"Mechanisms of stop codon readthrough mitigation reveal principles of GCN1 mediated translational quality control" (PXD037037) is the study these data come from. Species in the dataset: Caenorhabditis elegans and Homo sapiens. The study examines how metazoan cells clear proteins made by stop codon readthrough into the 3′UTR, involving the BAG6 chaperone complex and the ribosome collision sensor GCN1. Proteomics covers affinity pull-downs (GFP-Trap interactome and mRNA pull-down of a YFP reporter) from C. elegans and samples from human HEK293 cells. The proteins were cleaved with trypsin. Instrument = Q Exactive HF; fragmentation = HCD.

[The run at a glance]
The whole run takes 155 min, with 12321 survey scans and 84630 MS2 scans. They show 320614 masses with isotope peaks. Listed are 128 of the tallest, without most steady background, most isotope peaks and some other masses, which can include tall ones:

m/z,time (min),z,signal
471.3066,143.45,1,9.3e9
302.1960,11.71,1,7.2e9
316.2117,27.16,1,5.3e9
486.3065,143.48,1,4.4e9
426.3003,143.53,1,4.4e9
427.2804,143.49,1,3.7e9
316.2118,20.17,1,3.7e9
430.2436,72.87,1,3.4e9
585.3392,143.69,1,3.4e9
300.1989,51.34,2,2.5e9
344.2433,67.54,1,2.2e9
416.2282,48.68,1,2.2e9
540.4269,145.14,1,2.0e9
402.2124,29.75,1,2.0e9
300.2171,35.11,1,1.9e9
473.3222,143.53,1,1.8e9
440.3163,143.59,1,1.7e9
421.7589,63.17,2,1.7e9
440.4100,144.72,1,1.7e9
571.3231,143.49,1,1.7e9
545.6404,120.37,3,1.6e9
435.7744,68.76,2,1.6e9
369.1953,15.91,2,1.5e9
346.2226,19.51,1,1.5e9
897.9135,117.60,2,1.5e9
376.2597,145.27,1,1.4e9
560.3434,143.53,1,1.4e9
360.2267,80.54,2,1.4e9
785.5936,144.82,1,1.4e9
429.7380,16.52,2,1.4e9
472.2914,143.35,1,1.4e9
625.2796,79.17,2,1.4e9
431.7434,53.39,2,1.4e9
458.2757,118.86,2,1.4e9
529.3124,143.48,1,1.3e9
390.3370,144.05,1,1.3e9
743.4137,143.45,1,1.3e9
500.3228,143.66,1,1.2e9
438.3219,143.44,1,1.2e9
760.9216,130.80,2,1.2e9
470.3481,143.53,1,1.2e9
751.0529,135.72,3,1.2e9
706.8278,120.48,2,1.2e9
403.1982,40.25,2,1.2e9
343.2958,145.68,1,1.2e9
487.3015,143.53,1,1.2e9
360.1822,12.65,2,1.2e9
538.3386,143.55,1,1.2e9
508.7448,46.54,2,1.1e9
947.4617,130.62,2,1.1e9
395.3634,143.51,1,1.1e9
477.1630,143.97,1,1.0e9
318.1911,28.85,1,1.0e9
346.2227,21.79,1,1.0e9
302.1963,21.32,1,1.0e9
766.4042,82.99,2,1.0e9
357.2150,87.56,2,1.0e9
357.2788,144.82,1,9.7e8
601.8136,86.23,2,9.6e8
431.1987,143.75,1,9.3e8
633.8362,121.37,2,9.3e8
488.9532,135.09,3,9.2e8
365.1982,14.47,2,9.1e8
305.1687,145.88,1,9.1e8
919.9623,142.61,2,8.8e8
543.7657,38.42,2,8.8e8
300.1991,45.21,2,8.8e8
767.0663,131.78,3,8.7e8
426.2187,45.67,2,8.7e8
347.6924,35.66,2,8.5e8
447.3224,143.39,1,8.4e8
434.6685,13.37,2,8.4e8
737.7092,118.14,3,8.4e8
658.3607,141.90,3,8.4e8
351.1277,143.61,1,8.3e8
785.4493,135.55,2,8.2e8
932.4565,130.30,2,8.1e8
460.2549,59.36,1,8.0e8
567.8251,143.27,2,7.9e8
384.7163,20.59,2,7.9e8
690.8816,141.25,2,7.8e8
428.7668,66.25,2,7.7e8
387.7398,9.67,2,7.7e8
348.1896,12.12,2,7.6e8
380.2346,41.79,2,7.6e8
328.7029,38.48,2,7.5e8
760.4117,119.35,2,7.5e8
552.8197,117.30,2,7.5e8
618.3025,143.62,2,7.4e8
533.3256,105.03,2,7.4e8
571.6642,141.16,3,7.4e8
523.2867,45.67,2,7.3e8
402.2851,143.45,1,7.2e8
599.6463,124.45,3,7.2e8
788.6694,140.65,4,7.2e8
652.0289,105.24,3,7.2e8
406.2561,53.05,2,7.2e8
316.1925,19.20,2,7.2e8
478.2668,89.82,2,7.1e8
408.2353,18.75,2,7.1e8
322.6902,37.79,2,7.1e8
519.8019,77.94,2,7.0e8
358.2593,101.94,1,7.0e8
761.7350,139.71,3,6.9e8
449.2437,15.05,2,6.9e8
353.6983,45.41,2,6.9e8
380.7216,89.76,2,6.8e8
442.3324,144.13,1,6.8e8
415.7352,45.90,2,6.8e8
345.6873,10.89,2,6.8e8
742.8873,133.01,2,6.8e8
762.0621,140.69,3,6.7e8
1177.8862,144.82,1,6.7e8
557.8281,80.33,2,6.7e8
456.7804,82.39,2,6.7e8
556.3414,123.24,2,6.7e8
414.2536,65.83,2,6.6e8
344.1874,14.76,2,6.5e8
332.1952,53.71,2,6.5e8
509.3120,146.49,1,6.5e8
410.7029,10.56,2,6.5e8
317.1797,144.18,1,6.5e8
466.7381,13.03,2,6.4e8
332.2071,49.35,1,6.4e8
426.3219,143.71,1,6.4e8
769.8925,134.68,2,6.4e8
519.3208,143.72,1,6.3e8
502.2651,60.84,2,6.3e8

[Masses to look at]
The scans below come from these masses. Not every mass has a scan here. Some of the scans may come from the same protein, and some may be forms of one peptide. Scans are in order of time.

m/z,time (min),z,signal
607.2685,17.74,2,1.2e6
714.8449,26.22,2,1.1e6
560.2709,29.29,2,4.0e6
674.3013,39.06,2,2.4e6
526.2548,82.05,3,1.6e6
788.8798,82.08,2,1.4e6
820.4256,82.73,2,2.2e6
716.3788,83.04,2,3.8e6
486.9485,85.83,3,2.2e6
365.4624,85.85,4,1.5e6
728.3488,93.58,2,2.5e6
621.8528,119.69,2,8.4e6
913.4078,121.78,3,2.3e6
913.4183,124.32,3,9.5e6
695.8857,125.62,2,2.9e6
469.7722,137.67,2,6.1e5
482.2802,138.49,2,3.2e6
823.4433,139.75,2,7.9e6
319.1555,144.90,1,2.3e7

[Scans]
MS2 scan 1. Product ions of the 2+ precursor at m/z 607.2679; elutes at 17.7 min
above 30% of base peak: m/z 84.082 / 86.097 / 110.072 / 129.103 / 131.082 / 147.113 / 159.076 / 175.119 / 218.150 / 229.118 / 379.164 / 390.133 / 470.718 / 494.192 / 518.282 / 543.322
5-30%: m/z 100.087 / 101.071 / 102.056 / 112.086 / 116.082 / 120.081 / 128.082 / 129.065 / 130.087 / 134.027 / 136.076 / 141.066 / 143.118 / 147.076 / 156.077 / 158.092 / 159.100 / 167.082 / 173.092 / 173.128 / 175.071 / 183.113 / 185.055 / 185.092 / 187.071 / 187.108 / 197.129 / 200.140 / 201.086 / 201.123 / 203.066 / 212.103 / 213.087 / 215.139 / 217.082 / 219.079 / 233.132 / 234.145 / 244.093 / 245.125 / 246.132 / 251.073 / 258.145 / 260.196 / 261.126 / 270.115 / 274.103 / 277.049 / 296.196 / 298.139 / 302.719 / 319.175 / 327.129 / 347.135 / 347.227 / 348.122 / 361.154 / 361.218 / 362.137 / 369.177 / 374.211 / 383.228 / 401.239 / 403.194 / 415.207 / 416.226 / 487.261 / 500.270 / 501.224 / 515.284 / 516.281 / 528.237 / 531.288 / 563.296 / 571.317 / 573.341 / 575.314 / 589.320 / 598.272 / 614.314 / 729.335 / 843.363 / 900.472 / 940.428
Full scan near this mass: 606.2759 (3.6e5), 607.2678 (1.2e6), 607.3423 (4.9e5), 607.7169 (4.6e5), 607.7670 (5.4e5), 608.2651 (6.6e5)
Peak assignments:
mz,ion
147.113,y1
501.224,y4
614.314,y5
729.335,y6
940.428,y8
470.718,y8^2
528.237,y9^2
159.076,b2
274.103,b3
129.103,y1-H2O
130.087,y1-NH3
141.066,b2-H2O
131.082,a2
327.129,internal DPN
84.082,imm K-NH3
86.097,imm L/I
110.072,imm H
Putative peptide: SADPNDIGC[+57.0215]HK - 99%

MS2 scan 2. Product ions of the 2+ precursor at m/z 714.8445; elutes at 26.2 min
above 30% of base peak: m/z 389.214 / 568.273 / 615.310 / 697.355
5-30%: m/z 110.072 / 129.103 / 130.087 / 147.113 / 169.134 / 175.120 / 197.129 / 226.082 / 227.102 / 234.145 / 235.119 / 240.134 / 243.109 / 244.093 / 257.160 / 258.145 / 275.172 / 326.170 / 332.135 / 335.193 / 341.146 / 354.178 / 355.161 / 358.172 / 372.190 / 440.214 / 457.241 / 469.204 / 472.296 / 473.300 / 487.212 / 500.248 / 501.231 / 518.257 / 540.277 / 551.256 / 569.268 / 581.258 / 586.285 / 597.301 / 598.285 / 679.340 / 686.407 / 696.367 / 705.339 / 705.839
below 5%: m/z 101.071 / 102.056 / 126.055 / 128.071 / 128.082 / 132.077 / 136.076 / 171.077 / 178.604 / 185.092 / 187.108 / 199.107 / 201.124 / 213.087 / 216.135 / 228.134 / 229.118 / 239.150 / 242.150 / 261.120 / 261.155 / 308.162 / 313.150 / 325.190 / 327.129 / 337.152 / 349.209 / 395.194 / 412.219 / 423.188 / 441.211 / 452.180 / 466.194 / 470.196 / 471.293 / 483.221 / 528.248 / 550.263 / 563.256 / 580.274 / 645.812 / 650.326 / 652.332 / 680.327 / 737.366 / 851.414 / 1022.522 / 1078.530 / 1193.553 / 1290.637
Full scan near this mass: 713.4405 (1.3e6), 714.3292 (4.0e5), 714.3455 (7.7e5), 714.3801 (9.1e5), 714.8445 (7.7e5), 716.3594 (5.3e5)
Peak assignments:
mz,ion
147.113,y1
234.145,y2
335.193,y3
737.366,y7
851.414,y8
1078.530,y10
1193.553,y11
645.812,y12^2
235.119,b2
129.103,y1-H2O
130.087,y1-NH3
216.135,y2-H2O
332.135,b3-H2O
337.152,b6-H2O^2
705.339,precursor-H2O^2
102.056,imm E
110.072,imm H
705.839,precursor-H2O^2 13C
Putative peptide: HPDNLNSVSETSK isolated at M+1 - 90%

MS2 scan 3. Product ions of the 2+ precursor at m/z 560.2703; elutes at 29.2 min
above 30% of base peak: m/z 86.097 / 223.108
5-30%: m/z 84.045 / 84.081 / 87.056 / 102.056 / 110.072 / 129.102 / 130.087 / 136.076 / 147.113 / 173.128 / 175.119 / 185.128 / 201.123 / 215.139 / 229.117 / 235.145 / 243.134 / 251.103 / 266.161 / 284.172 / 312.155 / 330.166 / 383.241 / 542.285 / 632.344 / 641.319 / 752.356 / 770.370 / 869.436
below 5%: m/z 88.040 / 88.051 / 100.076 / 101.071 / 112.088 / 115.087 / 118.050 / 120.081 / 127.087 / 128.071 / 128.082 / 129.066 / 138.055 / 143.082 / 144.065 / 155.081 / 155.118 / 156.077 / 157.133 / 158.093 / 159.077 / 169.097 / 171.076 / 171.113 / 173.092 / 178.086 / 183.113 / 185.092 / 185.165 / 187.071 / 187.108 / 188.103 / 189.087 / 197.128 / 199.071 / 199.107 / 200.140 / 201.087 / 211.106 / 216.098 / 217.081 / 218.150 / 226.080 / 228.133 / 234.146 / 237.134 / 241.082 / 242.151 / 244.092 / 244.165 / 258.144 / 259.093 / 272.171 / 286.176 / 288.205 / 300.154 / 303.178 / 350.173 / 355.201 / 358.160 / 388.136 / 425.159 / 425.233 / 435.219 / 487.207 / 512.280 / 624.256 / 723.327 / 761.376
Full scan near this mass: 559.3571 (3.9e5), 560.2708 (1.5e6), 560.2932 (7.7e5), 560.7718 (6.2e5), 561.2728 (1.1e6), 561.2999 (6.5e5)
Peak assignments:
mz,ion
147.113,y1
284.172,y2
383.241,y3
512.280,y4
641.319,y5
770.370,y6
869.436,y7
435.219,y7^2
251.103,b2
350.173,b3
487.207,b8^2
129.102,y1-H2O
130.087,y1-NH3
266.161,y2-H2O
312.155,y5-H2O^2
752.356,y6-H2O
223.108,a2
201.123,internal VE-CO
211.106,internal VE-H2O
229.117,internal VE
237.134,internal VH
241.082,internal EE-H2O
259.093,internal EE
358.160,internal VEE
388.136,internal EEE
84.045,imm E-H2O
84.081,imm K-NH3
102.056,imm E
110.072,imm H
136.076,imm Y
Putative peptide: SYVEEEVHK - 99%

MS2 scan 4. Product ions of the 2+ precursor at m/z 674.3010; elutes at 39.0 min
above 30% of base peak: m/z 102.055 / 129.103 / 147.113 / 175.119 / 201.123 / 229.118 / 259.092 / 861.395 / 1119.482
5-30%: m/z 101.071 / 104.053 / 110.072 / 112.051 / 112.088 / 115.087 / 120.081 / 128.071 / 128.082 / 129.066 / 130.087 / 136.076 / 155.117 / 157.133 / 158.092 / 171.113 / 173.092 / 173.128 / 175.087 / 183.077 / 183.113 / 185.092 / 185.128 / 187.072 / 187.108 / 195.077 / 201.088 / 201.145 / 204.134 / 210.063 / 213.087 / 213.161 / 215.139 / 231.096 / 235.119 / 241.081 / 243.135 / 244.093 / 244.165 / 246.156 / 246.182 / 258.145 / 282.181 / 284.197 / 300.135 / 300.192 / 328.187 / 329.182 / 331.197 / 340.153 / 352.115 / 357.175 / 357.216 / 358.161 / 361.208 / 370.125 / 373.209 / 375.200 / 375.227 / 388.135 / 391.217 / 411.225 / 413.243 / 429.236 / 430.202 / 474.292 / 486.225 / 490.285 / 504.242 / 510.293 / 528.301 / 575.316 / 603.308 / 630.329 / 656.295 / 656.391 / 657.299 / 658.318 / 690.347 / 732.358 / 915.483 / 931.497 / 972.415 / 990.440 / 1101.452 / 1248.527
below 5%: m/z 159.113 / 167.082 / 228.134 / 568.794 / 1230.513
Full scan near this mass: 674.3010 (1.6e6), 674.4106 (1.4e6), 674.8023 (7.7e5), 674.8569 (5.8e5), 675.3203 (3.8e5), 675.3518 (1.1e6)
Peak assignments:
mz,ion
175.119,y1
246.156,y2
375.200,y3
504.242,y4
603.308,y5
732.358,y6
861.395,y7
990.440,y8
1119.482,y9
1248.527,y10
229.118,b2
358.161,b3
158.092,y1-NH3
1230.513,y10-H2O
340.153,b3-H2O
201.123,a2
370.125,internal EEE-H2O
388.135,internal EEE
102.055,imm E
112.088,imm R-NH3
Putative peptide: VEEEEEVEEAR - 99%
Probably mixed in: ARSDLDDETIGR, 2+, precursor 674.33. Ions: b4 430.202, y5 575.316, b6 658.318, y6 690.347

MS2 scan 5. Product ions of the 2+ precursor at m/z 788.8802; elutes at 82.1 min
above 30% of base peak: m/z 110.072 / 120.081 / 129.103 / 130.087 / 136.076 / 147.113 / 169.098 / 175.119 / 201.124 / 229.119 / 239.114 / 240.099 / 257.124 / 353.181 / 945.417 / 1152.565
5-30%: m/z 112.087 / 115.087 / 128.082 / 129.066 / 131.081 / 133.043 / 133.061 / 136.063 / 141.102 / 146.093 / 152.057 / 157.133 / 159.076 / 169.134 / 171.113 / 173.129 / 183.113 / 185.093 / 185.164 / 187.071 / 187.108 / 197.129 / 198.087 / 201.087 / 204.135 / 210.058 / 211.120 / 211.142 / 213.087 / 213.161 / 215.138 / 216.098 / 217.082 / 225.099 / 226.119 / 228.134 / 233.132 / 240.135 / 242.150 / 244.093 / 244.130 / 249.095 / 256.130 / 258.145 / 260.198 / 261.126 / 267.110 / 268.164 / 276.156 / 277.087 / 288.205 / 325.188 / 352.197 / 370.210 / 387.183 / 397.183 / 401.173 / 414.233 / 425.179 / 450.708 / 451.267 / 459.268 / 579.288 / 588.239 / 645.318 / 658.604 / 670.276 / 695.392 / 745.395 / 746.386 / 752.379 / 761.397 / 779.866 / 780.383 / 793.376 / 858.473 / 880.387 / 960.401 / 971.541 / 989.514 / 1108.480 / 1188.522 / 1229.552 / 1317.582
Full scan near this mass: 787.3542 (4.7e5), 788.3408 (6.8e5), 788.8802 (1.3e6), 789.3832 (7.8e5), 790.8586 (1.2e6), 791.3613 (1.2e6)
Peak assignments:
mz,ion
147.113,y1
260.198,y2
989.514,y9
1152.565,y10
645.318,y11^2
159.076,b2
425.179,b4
588.239,b5
960.401,b9
1188.522,b11
1317.582,b12
129.103,y1-H2O
130.087,y1-NH3
131.081,a2
397.183,a4
779.866,precursor-H2O^2
110.072,imm H
136.076,imm Y
Putative peptide: SAEHYTEAALDEIK - 99%

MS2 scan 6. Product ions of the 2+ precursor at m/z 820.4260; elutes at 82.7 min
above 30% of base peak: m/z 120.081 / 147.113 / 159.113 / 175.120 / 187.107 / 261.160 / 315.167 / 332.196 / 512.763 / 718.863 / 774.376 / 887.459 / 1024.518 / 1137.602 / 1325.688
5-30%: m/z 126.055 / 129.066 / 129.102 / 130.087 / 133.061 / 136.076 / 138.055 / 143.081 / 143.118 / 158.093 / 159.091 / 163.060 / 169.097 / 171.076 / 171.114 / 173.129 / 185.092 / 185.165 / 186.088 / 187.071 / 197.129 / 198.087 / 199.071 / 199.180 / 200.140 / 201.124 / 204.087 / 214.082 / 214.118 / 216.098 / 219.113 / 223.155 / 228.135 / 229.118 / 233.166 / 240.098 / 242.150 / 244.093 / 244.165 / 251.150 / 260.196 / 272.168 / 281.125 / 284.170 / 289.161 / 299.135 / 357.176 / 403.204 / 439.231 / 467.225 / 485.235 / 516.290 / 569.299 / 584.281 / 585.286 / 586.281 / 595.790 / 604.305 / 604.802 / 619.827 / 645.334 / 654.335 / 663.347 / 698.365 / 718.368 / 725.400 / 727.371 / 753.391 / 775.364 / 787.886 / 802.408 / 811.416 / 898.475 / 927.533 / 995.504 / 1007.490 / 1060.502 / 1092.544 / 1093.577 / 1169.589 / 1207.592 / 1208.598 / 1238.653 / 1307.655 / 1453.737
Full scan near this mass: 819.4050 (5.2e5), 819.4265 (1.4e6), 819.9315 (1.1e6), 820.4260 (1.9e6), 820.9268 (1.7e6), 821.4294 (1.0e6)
Peak assignments:
mz,ion
175.120,y1
289.161,y2
403.204,y3
516.290,y4
645.334,y5
774.376,y6
887.459,y7
1024.518,y8
512.763,y8^2
1137.602,y9
569.299,y9^2
1238.653,y10
619.827,y10^2
1325.688,y11
663.347,y11^2
1453.737,y12
727.371,y12^2
187.107,b2
315.167,b3
753.391,b7
995.504,b9
158.093,y1-NH3
1007.490,y8-NH3
1307.655,y11-H2O
654.335,y11-H2O^2
718.368,y12-H2O^2
718.863,y12-NH3^2
169.097,b2-H2O
485.235,b5-H2O
159.113,a2
725.400,a7
811.416,precursor-H2O^2
198.087,internal QS-H2O
200.140,internal VQ-CO
216.098,internal QS
223.155,internal LH-CO
228.135,internal VQ
251.150,internal LH
357.176,internal ELN
439.231,internal STLH
Putative peptide: SVQSTLHLEELNNR - 99%

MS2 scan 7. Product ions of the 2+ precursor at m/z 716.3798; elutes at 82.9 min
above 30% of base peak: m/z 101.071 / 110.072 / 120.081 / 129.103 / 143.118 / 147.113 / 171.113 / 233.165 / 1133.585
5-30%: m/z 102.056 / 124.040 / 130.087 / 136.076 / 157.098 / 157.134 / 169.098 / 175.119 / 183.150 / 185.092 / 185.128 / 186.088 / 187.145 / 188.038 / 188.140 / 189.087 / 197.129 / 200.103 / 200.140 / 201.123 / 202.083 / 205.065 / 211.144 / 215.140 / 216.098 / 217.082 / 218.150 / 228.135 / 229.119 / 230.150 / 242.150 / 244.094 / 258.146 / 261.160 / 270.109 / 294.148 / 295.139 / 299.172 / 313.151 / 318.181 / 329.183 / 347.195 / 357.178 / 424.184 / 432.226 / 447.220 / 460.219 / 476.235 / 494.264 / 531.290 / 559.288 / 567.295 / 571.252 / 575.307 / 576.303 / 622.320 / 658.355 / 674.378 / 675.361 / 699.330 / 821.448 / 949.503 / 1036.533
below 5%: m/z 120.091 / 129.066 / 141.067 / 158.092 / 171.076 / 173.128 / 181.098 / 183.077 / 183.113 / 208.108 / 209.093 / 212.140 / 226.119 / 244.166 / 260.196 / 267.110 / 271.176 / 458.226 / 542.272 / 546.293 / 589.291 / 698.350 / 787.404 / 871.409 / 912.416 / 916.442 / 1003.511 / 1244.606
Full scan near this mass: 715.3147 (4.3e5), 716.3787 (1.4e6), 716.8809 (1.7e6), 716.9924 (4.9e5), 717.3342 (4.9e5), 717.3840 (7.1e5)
Peak assignments:
mz,ion
147.113,y1
218.150,y2
347.195,y3
476.235,y4
575.307,y5
674.378,y6
821.448,y7
949.503,y8
1036.533,y9
1133.585,y10
567.295,y10^2
171.113,b2
299.172,b3
129.103,y1-H2O
130.087,y1-NH3
200.140,y2-H2O
201.123,y2-NH3
329.183,y3-H2O
458.226,y4-H2O
1244.606,y11-NH3
622.320,y11-H2O^2
143.118,a2
271.176,a3
295.139,internal QPS-H2O
313.151,internal QPS
460.219,internal PSQF
559.288,internal PSQFV
658.355,internal PSQFVV
101.071,imm Q
102.056,imm E
120.081,imm F
Putative peptide: VAQPSQFVVEEAK - 99%

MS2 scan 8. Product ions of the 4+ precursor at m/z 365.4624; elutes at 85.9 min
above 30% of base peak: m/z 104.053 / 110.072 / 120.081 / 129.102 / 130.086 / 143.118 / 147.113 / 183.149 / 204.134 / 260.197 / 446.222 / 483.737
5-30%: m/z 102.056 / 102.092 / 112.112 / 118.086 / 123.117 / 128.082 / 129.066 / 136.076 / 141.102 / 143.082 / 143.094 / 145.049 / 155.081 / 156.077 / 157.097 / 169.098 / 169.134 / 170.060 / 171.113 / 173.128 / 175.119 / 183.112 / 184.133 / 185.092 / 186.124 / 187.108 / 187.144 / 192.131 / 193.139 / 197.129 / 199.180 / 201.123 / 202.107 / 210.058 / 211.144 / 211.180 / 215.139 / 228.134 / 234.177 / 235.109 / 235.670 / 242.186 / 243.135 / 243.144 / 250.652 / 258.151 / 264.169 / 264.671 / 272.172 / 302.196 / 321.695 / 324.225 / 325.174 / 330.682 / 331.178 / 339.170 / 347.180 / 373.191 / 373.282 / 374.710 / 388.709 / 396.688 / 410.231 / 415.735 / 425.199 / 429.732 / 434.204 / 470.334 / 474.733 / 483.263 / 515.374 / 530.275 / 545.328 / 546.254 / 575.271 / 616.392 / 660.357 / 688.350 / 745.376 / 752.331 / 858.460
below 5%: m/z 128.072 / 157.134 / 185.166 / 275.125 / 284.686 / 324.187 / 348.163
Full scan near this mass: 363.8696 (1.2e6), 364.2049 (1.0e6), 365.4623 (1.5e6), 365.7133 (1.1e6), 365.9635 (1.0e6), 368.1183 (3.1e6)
Peak assignments:
mz,ion
147.113,y1
260.197,y2
373.282,y3
187.144,y3^2
470.334,y4
235.670,y4^2
171.113,b2
228.134,b3
688.350,b7
745.376,b8
373.191,b8^2
858.460,b9
429.732,b9^2
129.102,y1-H2O
130.086,y1-NH3
242.186,y2-H2O
143.118,a2
660.357,a7
104.053,imm M
110.072,imm H
Putative peptide: GIGVHHSGLMPILK - 99%

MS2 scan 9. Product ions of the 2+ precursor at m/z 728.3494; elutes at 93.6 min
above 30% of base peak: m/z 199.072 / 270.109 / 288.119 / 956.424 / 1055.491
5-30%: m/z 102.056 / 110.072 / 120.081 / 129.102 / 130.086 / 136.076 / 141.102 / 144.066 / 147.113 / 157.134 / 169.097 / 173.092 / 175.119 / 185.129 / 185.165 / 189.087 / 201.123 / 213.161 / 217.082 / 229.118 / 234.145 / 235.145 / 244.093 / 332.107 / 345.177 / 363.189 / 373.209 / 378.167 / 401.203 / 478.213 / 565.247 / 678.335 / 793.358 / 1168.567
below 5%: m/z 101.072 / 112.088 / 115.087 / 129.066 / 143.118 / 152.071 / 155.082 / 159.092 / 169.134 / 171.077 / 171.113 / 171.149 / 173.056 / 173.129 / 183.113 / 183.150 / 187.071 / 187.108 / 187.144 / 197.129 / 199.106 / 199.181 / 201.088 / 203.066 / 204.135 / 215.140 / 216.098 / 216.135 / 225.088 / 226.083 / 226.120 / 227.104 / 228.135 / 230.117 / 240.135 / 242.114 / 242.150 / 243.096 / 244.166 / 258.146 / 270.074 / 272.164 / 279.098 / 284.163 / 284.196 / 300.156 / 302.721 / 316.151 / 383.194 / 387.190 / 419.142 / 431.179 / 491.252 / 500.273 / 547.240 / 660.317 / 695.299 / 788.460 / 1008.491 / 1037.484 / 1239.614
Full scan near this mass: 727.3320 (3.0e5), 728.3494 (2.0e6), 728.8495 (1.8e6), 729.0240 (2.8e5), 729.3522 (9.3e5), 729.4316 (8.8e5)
Peak assignments:
mz,ion
147.113,y1
234.145,y2
363.189,y3
478.213,y4
565.247,y5
678.335,y6
793.358,y7
956.424,y8
1055.491,y9
1168.567,y10
1239.614,y11
217.082,b2
288.119,b3
401.203,b4
500.273,b5
129.102,y1-H2O
130.086,y1-NH3
216.135,y2-H2O
345.177,y3-H2O
547.240,y5-H2O
660.317,y6-H2O
1037.484,y9-H2O
199.072,b2-H2O
270.109,b3-H2O
383.194,b4-H2O
189.087,a2
373.209,a4
155.082,internal TA-H2O
157.134,internal AI-CO
173.092,internal TA
173.129,internal IS-CO
183.113,internal IS-H2O
185.129,internal AI
185.165,internal IV-CO
201.123,internal IS
203.066,internal SD
213.161,internal IV
229.118,internal DI
279.098,internal YD
284.196,internal AIV
316.151,internal DIS
332.107,internal SDE
378.167,internal VYD
419.142,internal SDES
431.179,internal DISD
491.252,internal IVYD
102.056,imm E
136.076,imm Y
Putative peptide: DTAIVYDISDESK - 99%

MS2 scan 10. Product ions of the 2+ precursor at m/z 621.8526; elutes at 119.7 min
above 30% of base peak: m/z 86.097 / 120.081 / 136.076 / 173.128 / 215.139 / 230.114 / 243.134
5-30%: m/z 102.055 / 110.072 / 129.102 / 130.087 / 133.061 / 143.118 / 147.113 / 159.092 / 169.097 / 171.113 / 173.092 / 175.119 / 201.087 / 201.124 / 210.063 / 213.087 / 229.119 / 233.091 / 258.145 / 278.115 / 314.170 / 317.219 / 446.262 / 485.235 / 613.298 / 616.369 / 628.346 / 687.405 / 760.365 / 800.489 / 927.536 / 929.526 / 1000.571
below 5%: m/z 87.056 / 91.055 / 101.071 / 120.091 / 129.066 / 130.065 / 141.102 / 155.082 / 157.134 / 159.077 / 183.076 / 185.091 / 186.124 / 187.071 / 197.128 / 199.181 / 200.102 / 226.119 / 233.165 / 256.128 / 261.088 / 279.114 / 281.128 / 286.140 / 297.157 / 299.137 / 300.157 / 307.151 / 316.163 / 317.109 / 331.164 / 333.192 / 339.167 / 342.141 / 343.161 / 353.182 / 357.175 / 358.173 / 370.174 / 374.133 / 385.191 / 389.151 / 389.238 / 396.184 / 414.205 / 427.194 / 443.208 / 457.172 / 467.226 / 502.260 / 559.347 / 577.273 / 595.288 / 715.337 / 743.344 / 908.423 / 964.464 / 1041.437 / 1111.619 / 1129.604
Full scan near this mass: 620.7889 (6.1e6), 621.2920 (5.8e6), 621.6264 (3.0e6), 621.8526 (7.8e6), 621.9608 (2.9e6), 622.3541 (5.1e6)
Peak assignments:
mz,ion
147.113,y1
317.219,y3
446.262,y4
559.347,y5
616.369,y6
687.405,y7
800.489,y8
929.526,y9
1000.571,y10
1129.604,y11
243.134,b2
314.170,b3
129.102,y1-H2O
130.087,y1-NH3
215.139,a2
300.157,internal GLE
357.175,internal GLEG
86.097,imm L/I
102.055,imm E
Putative peptide: LEAELAGLEGLK - 99%

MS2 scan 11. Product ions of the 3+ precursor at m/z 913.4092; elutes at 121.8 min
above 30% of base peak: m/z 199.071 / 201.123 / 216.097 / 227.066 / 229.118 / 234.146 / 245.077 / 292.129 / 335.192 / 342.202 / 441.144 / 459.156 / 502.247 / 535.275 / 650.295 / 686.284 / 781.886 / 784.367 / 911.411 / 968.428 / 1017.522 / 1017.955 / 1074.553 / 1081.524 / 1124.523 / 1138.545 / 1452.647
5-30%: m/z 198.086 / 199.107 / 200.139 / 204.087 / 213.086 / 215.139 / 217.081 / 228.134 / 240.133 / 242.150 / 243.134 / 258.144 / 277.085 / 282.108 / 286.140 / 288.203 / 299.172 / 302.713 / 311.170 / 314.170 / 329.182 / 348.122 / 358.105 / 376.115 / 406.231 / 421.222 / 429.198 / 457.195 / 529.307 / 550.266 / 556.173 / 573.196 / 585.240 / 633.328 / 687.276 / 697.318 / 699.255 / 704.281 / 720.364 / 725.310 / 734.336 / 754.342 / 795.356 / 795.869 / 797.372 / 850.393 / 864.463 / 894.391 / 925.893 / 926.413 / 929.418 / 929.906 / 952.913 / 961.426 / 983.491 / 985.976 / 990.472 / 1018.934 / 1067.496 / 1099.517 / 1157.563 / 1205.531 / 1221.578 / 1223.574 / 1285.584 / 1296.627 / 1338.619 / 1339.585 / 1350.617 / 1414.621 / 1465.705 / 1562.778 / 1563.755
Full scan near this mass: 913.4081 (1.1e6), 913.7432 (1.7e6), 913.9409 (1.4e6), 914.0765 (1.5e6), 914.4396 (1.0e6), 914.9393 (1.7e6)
Peak assignments:
mz,ion
234.146,y2
335.192,y3
406.231,y4
535.275,y5
650.295,y6
797.372,y7
911.411,y8
968.428,y9
1067.496,y10
1124.523,y11
1223.574,y12
1338.619,y13
1452.647,y14
795.356,y15^2
925.893,y17^2
961.426,y18^2
1017.955,y19^2
245.077,b2
376.115,b3
704.281,b6
894.391,y8-NH3
929.418,y18-CH4SO^2
952.913,y18-NH3^2
227.066,b2-H2O
358.105,b3-H2O
459.156,b4-H2O
573.196,b5-H2O
686.284,b6-H2O
687.276,b6-NH3
217.081,a2
348.122,a3
299.172,internal LAN
311.170,internal TNL-H2O
329.182,internal TNL
Putative peptide: EDMTNLLANM[+15.9949]HNDVGVGNFDEATSK - 99%

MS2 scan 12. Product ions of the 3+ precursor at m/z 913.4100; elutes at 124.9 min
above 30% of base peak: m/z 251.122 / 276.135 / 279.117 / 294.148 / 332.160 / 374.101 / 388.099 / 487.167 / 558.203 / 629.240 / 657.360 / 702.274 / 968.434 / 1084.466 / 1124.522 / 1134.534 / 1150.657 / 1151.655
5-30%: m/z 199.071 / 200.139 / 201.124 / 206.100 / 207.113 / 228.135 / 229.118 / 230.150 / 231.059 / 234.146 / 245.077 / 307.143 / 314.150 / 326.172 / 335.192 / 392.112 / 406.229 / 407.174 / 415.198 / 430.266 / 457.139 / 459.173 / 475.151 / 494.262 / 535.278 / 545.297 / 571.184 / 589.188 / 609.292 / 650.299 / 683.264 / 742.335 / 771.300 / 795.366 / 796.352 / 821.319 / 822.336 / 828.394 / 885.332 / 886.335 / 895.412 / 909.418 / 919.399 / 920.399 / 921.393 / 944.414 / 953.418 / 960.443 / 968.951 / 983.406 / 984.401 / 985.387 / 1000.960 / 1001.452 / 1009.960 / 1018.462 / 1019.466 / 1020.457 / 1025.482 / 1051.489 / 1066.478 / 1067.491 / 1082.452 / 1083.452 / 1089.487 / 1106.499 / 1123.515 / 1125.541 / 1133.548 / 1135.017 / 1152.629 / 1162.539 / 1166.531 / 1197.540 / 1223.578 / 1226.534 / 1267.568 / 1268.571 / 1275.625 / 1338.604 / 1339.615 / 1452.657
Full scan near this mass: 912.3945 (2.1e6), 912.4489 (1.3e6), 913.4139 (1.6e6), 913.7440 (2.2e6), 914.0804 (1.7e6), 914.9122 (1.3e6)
Same precursor as scan 11, but 3 min later. A modification may sit on another residue here, which would move the fragments between the two sites. The peaks in common include scan 11's y6, y9, y10, y11, y12, y13, y14 and y15^2.
Peak assignments:
mz,ion
234.146,y2
335.192,y3
406.229,y4
535.278,y5
650.299,y6
968.434,y9
1067.491,y10
1124.522,y11
1223.578,y12
1338.604,y13
1452.657,y14
795.366,y15^2
953.418,y18^2
1009.960,y19^2
1123.515,y21^2
245.077,b2
392.112,b3
1018.462,b9
1106.499,y11-H2O
944.414,y18-H2O^2
1000.960,y19-H2O^2
1001.452,y19-NH3^2
374.101,b3-H2O
475.151,b4-H2O
589.188,b5-H2O
702.274,b6-H2O
1339.615,y13 13C
Putative peptide: EDM[+15.9949]TNLLANMHNDVGVGNFDEATSK - 99%

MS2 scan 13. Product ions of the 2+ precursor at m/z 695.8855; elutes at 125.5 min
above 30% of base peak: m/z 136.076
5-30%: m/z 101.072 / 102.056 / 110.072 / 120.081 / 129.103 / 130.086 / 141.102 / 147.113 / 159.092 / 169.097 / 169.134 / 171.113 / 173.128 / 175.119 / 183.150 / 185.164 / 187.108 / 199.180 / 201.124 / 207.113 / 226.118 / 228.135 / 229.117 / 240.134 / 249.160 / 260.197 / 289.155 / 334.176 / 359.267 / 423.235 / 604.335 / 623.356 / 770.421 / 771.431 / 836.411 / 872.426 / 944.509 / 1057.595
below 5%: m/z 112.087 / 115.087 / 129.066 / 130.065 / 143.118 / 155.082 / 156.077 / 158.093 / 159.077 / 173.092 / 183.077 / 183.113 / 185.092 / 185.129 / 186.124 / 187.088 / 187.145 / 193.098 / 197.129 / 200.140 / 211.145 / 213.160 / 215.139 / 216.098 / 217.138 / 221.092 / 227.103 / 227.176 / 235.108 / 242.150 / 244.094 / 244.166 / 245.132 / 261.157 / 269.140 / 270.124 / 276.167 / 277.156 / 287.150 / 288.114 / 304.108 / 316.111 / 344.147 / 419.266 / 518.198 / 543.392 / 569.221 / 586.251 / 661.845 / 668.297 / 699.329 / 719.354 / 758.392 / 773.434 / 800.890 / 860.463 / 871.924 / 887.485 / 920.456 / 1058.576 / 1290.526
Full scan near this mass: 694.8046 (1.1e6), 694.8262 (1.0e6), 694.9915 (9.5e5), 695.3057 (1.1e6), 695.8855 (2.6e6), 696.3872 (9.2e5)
Peak assignments:
mz,ion
147.113,y1
260.197,y2
359.267,y3
543.392,y5
773.434,y7
887.485,y8
944.509,y9
1057.595,y10
171.113,b2
334.176,b3
129.103,y1-H2O
130.086,y1-NH3
143.118,a2
136.076,imm Y
Putative peptide: LGYLGNDDALVLK - 99%

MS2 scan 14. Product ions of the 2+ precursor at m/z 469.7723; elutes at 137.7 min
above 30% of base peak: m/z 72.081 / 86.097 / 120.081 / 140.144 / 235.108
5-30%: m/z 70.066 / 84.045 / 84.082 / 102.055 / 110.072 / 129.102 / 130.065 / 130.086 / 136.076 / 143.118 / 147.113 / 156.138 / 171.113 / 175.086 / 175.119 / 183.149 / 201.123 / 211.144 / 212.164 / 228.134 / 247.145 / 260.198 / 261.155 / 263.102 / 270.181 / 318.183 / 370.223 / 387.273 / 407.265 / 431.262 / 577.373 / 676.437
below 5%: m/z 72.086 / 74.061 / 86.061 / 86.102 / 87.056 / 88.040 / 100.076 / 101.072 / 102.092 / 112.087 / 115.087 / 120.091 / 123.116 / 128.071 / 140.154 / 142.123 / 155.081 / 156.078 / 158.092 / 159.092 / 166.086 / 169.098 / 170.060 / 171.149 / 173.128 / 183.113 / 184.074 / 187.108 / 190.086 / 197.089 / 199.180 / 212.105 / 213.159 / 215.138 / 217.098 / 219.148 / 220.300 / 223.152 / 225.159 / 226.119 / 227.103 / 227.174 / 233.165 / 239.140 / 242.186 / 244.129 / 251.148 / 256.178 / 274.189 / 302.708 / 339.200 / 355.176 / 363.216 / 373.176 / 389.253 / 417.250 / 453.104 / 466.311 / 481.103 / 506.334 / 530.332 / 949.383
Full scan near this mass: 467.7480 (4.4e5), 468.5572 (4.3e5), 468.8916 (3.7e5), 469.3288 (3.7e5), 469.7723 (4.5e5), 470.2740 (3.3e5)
Peak assignments:
mz,ion
147.113,y1
260.198,y2
407.265,y3
506.334,y4
577.373,y5
676.437,y6
263.102,b2
129.102,y1-H2O
130.086,y1-NH3
242.186,y2-H2O
389.253,y3-H2O
88.040,a1
235.108,a2
143.118,internal VA-CO
171.113,internal VA
219.148,internal FV-CO
247.145,internal FV
270.181,internal VAV
318.183,internal FVA
417.250,internal FVAV
72.081,imm V
84.082,imm K-NH3
86.097,imm L/I
120.081,imm F
Putative peptide: DFVAVFIK - 99%

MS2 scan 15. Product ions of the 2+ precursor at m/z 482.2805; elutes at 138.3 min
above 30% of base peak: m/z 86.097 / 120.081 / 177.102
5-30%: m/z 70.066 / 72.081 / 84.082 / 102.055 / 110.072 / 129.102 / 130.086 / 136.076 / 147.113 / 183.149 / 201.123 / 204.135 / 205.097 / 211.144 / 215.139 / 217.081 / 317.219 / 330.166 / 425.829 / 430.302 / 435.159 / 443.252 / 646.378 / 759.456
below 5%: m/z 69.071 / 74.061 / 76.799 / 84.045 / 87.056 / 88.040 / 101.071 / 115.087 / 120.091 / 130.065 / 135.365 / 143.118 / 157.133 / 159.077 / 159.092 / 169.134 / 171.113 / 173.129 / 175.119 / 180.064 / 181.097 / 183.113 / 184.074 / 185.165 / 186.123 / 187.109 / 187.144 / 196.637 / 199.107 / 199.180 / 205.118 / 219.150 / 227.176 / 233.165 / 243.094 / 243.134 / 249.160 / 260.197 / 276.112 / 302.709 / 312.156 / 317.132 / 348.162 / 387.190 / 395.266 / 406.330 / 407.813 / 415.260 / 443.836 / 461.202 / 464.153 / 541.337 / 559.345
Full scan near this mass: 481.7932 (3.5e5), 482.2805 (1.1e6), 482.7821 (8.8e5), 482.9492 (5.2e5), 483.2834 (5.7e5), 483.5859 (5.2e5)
Peak assignments:
mz,ion
147.113,y1
204.135,y2
317.219,y3
430.302,y4
559.345,y5
646.378,y6
759.456,y7
205.097,b2
129.102,y1-H2O
130.086,y1-NH3
186.123,y2-H2O
187.109,y2-NH3
541.337,y5-H2O
177.102,a2
143.118,internal IG-CO
171.113,internal IG
173.129,internal LS-CO
183.113,internal LS-H2O
199.180,internal LI-CO
201.123,internal LS
215.139,internal EL-CO
217.081,internal SE
227.176,internal LI
243.134,internal EL
312.156,internal LSE-H2O
330.166,internal LSE
443.252,internal LSEL
84.045,imm E-H2O
84.082,imm K-NH3
86.097,imm L/I
102.055,imm E
120.081,imm F
Putative peptide: GFLSELIGK - 99%

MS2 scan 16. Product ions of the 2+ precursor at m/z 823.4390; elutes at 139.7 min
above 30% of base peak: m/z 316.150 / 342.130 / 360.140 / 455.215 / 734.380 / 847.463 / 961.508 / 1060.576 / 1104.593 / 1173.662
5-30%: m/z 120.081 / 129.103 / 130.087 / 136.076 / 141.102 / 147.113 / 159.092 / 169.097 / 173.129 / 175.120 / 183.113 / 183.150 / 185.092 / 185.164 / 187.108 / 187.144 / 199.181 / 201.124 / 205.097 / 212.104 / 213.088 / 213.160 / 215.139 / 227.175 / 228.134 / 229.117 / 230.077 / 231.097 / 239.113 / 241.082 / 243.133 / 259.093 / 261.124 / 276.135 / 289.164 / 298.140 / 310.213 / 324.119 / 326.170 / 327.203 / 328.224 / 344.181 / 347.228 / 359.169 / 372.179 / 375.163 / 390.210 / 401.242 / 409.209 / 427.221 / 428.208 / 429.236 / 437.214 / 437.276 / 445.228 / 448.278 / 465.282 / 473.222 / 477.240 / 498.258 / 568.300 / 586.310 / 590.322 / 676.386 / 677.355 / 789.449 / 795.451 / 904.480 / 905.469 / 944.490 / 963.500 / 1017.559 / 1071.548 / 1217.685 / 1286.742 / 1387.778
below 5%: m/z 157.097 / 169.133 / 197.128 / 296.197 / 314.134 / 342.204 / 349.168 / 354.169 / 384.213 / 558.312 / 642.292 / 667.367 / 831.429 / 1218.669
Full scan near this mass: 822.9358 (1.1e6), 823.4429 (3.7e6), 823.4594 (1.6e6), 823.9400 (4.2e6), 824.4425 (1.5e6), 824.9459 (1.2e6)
Peak assignments:
mz,ion
175.120,y1
289.164,y3
390.210,y4
477.240,y5
590.322,y6
677.355,y7
734.380,y8
847.463,y9
961.508,y10
1060.576,y11
1173.662,y12
1286.742,y13
1387.778,y14
259.093,b2
360.140,b3
473.222,b4
586.310,b5
944.490,y10-NH3
241.082,b2-H2O
342.130,b3-H2O
455.215,b4-H2O
568.300,b5-H2O
667.367,b6-H2O
231.097,a2
445.228,a4
558.312,a5
173.129,internal SL-CO
183.113,internal SL-H2O
185.164,internal LV-CO
187.144,internal TL-CO
197.128,internal TL-H2O
199.181,internal LL-CO
201.124,internal SL
213.160,internal LV
215.139,internal TL
227.175,internal LL
228.134,internal NI
310.213,internal TLL-H2O
326.170,internal ETL-H2O
327.203,internal LVN
328.224,internal TLL
344.181,internal ETL
Putative peptide: EETLLVNIGSLSTGGR - 90%

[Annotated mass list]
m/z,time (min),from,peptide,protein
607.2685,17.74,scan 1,SADPNDIGC[+57.0215]HK,spk-1
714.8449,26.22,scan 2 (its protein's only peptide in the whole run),HPDNLNSVSETSK isolated at M+1,fnci-1 (rests on one peptide)
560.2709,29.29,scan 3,SYVEEEVHK,ddi-1
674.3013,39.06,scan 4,VEEEEEVEEAR,mtr-4
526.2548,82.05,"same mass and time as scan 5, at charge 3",SAEHYTEAALDEIK,spk-1
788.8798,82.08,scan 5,SAEHYTEAALDEIK,spk-1
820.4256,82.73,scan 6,SVQSTLHLEELNNR,mtr-4
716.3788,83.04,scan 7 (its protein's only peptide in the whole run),VAQPSQFVVEEAK,cids-1 (rests on one peptide)
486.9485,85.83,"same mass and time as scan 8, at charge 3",GIGVHHSGLMPILK,mtr-4
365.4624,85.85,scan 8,GIGVHHSGLMPILK,mtr-4
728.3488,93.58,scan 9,DTAIVYDISDESK,ddi-1
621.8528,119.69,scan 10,LEAELAGLEGLK,spk-1
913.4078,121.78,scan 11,EDMTNLLANM[+15.9949]HNDVGVGNFDEATSK,mtr-4
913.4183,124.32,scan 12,EDM[+15.9949]TNLLANMHNDVGVGNFDEATSK,mtr-4
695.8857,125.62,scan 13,LGYLGNDDALVLK,mtr-4
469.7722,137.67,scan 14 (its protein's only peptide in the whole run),DFVAVFIK,fnci-1 (rests on one peptide)
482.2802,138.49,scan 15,GFLSELIGK,U3 small nucleolar ribonucleoprotein protein MPP10 (Q9XW58)
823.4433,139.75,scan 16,EETLLVNIGSLSTGGR,eif-2gamma
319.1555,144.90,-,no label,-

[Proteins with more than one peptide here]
- Scans 1, 5 and 10: 3 peptides of Serine/threonine-protein kinase spk-1 (spk-1, Q03563). These scans cover residues 455-468, 475-485 and 626-637 of its 1003 residues.
- Scans 2 and 14: 2 peptides of FANCI helical domain-containing protein (fnci-1, Q7Z151). These scans cover residues 31-43 and 191-198 of its 1437 residues.
- Scans 3 and 9: 2 peptides of Protein DDI1 homolog 1 (ddi-1, Q17569). These scans cover residues 38-50 and 190-198 of its 389 residues.
- Scans 4, 6, 8, 11, 12 and 13: 5 peptides of mRNA transport homolog 4 (mtr-4, Q23223). These scans cover residues 41-65, 69-79, 438-451, 826-839 and 846-858 of its 1026 residues.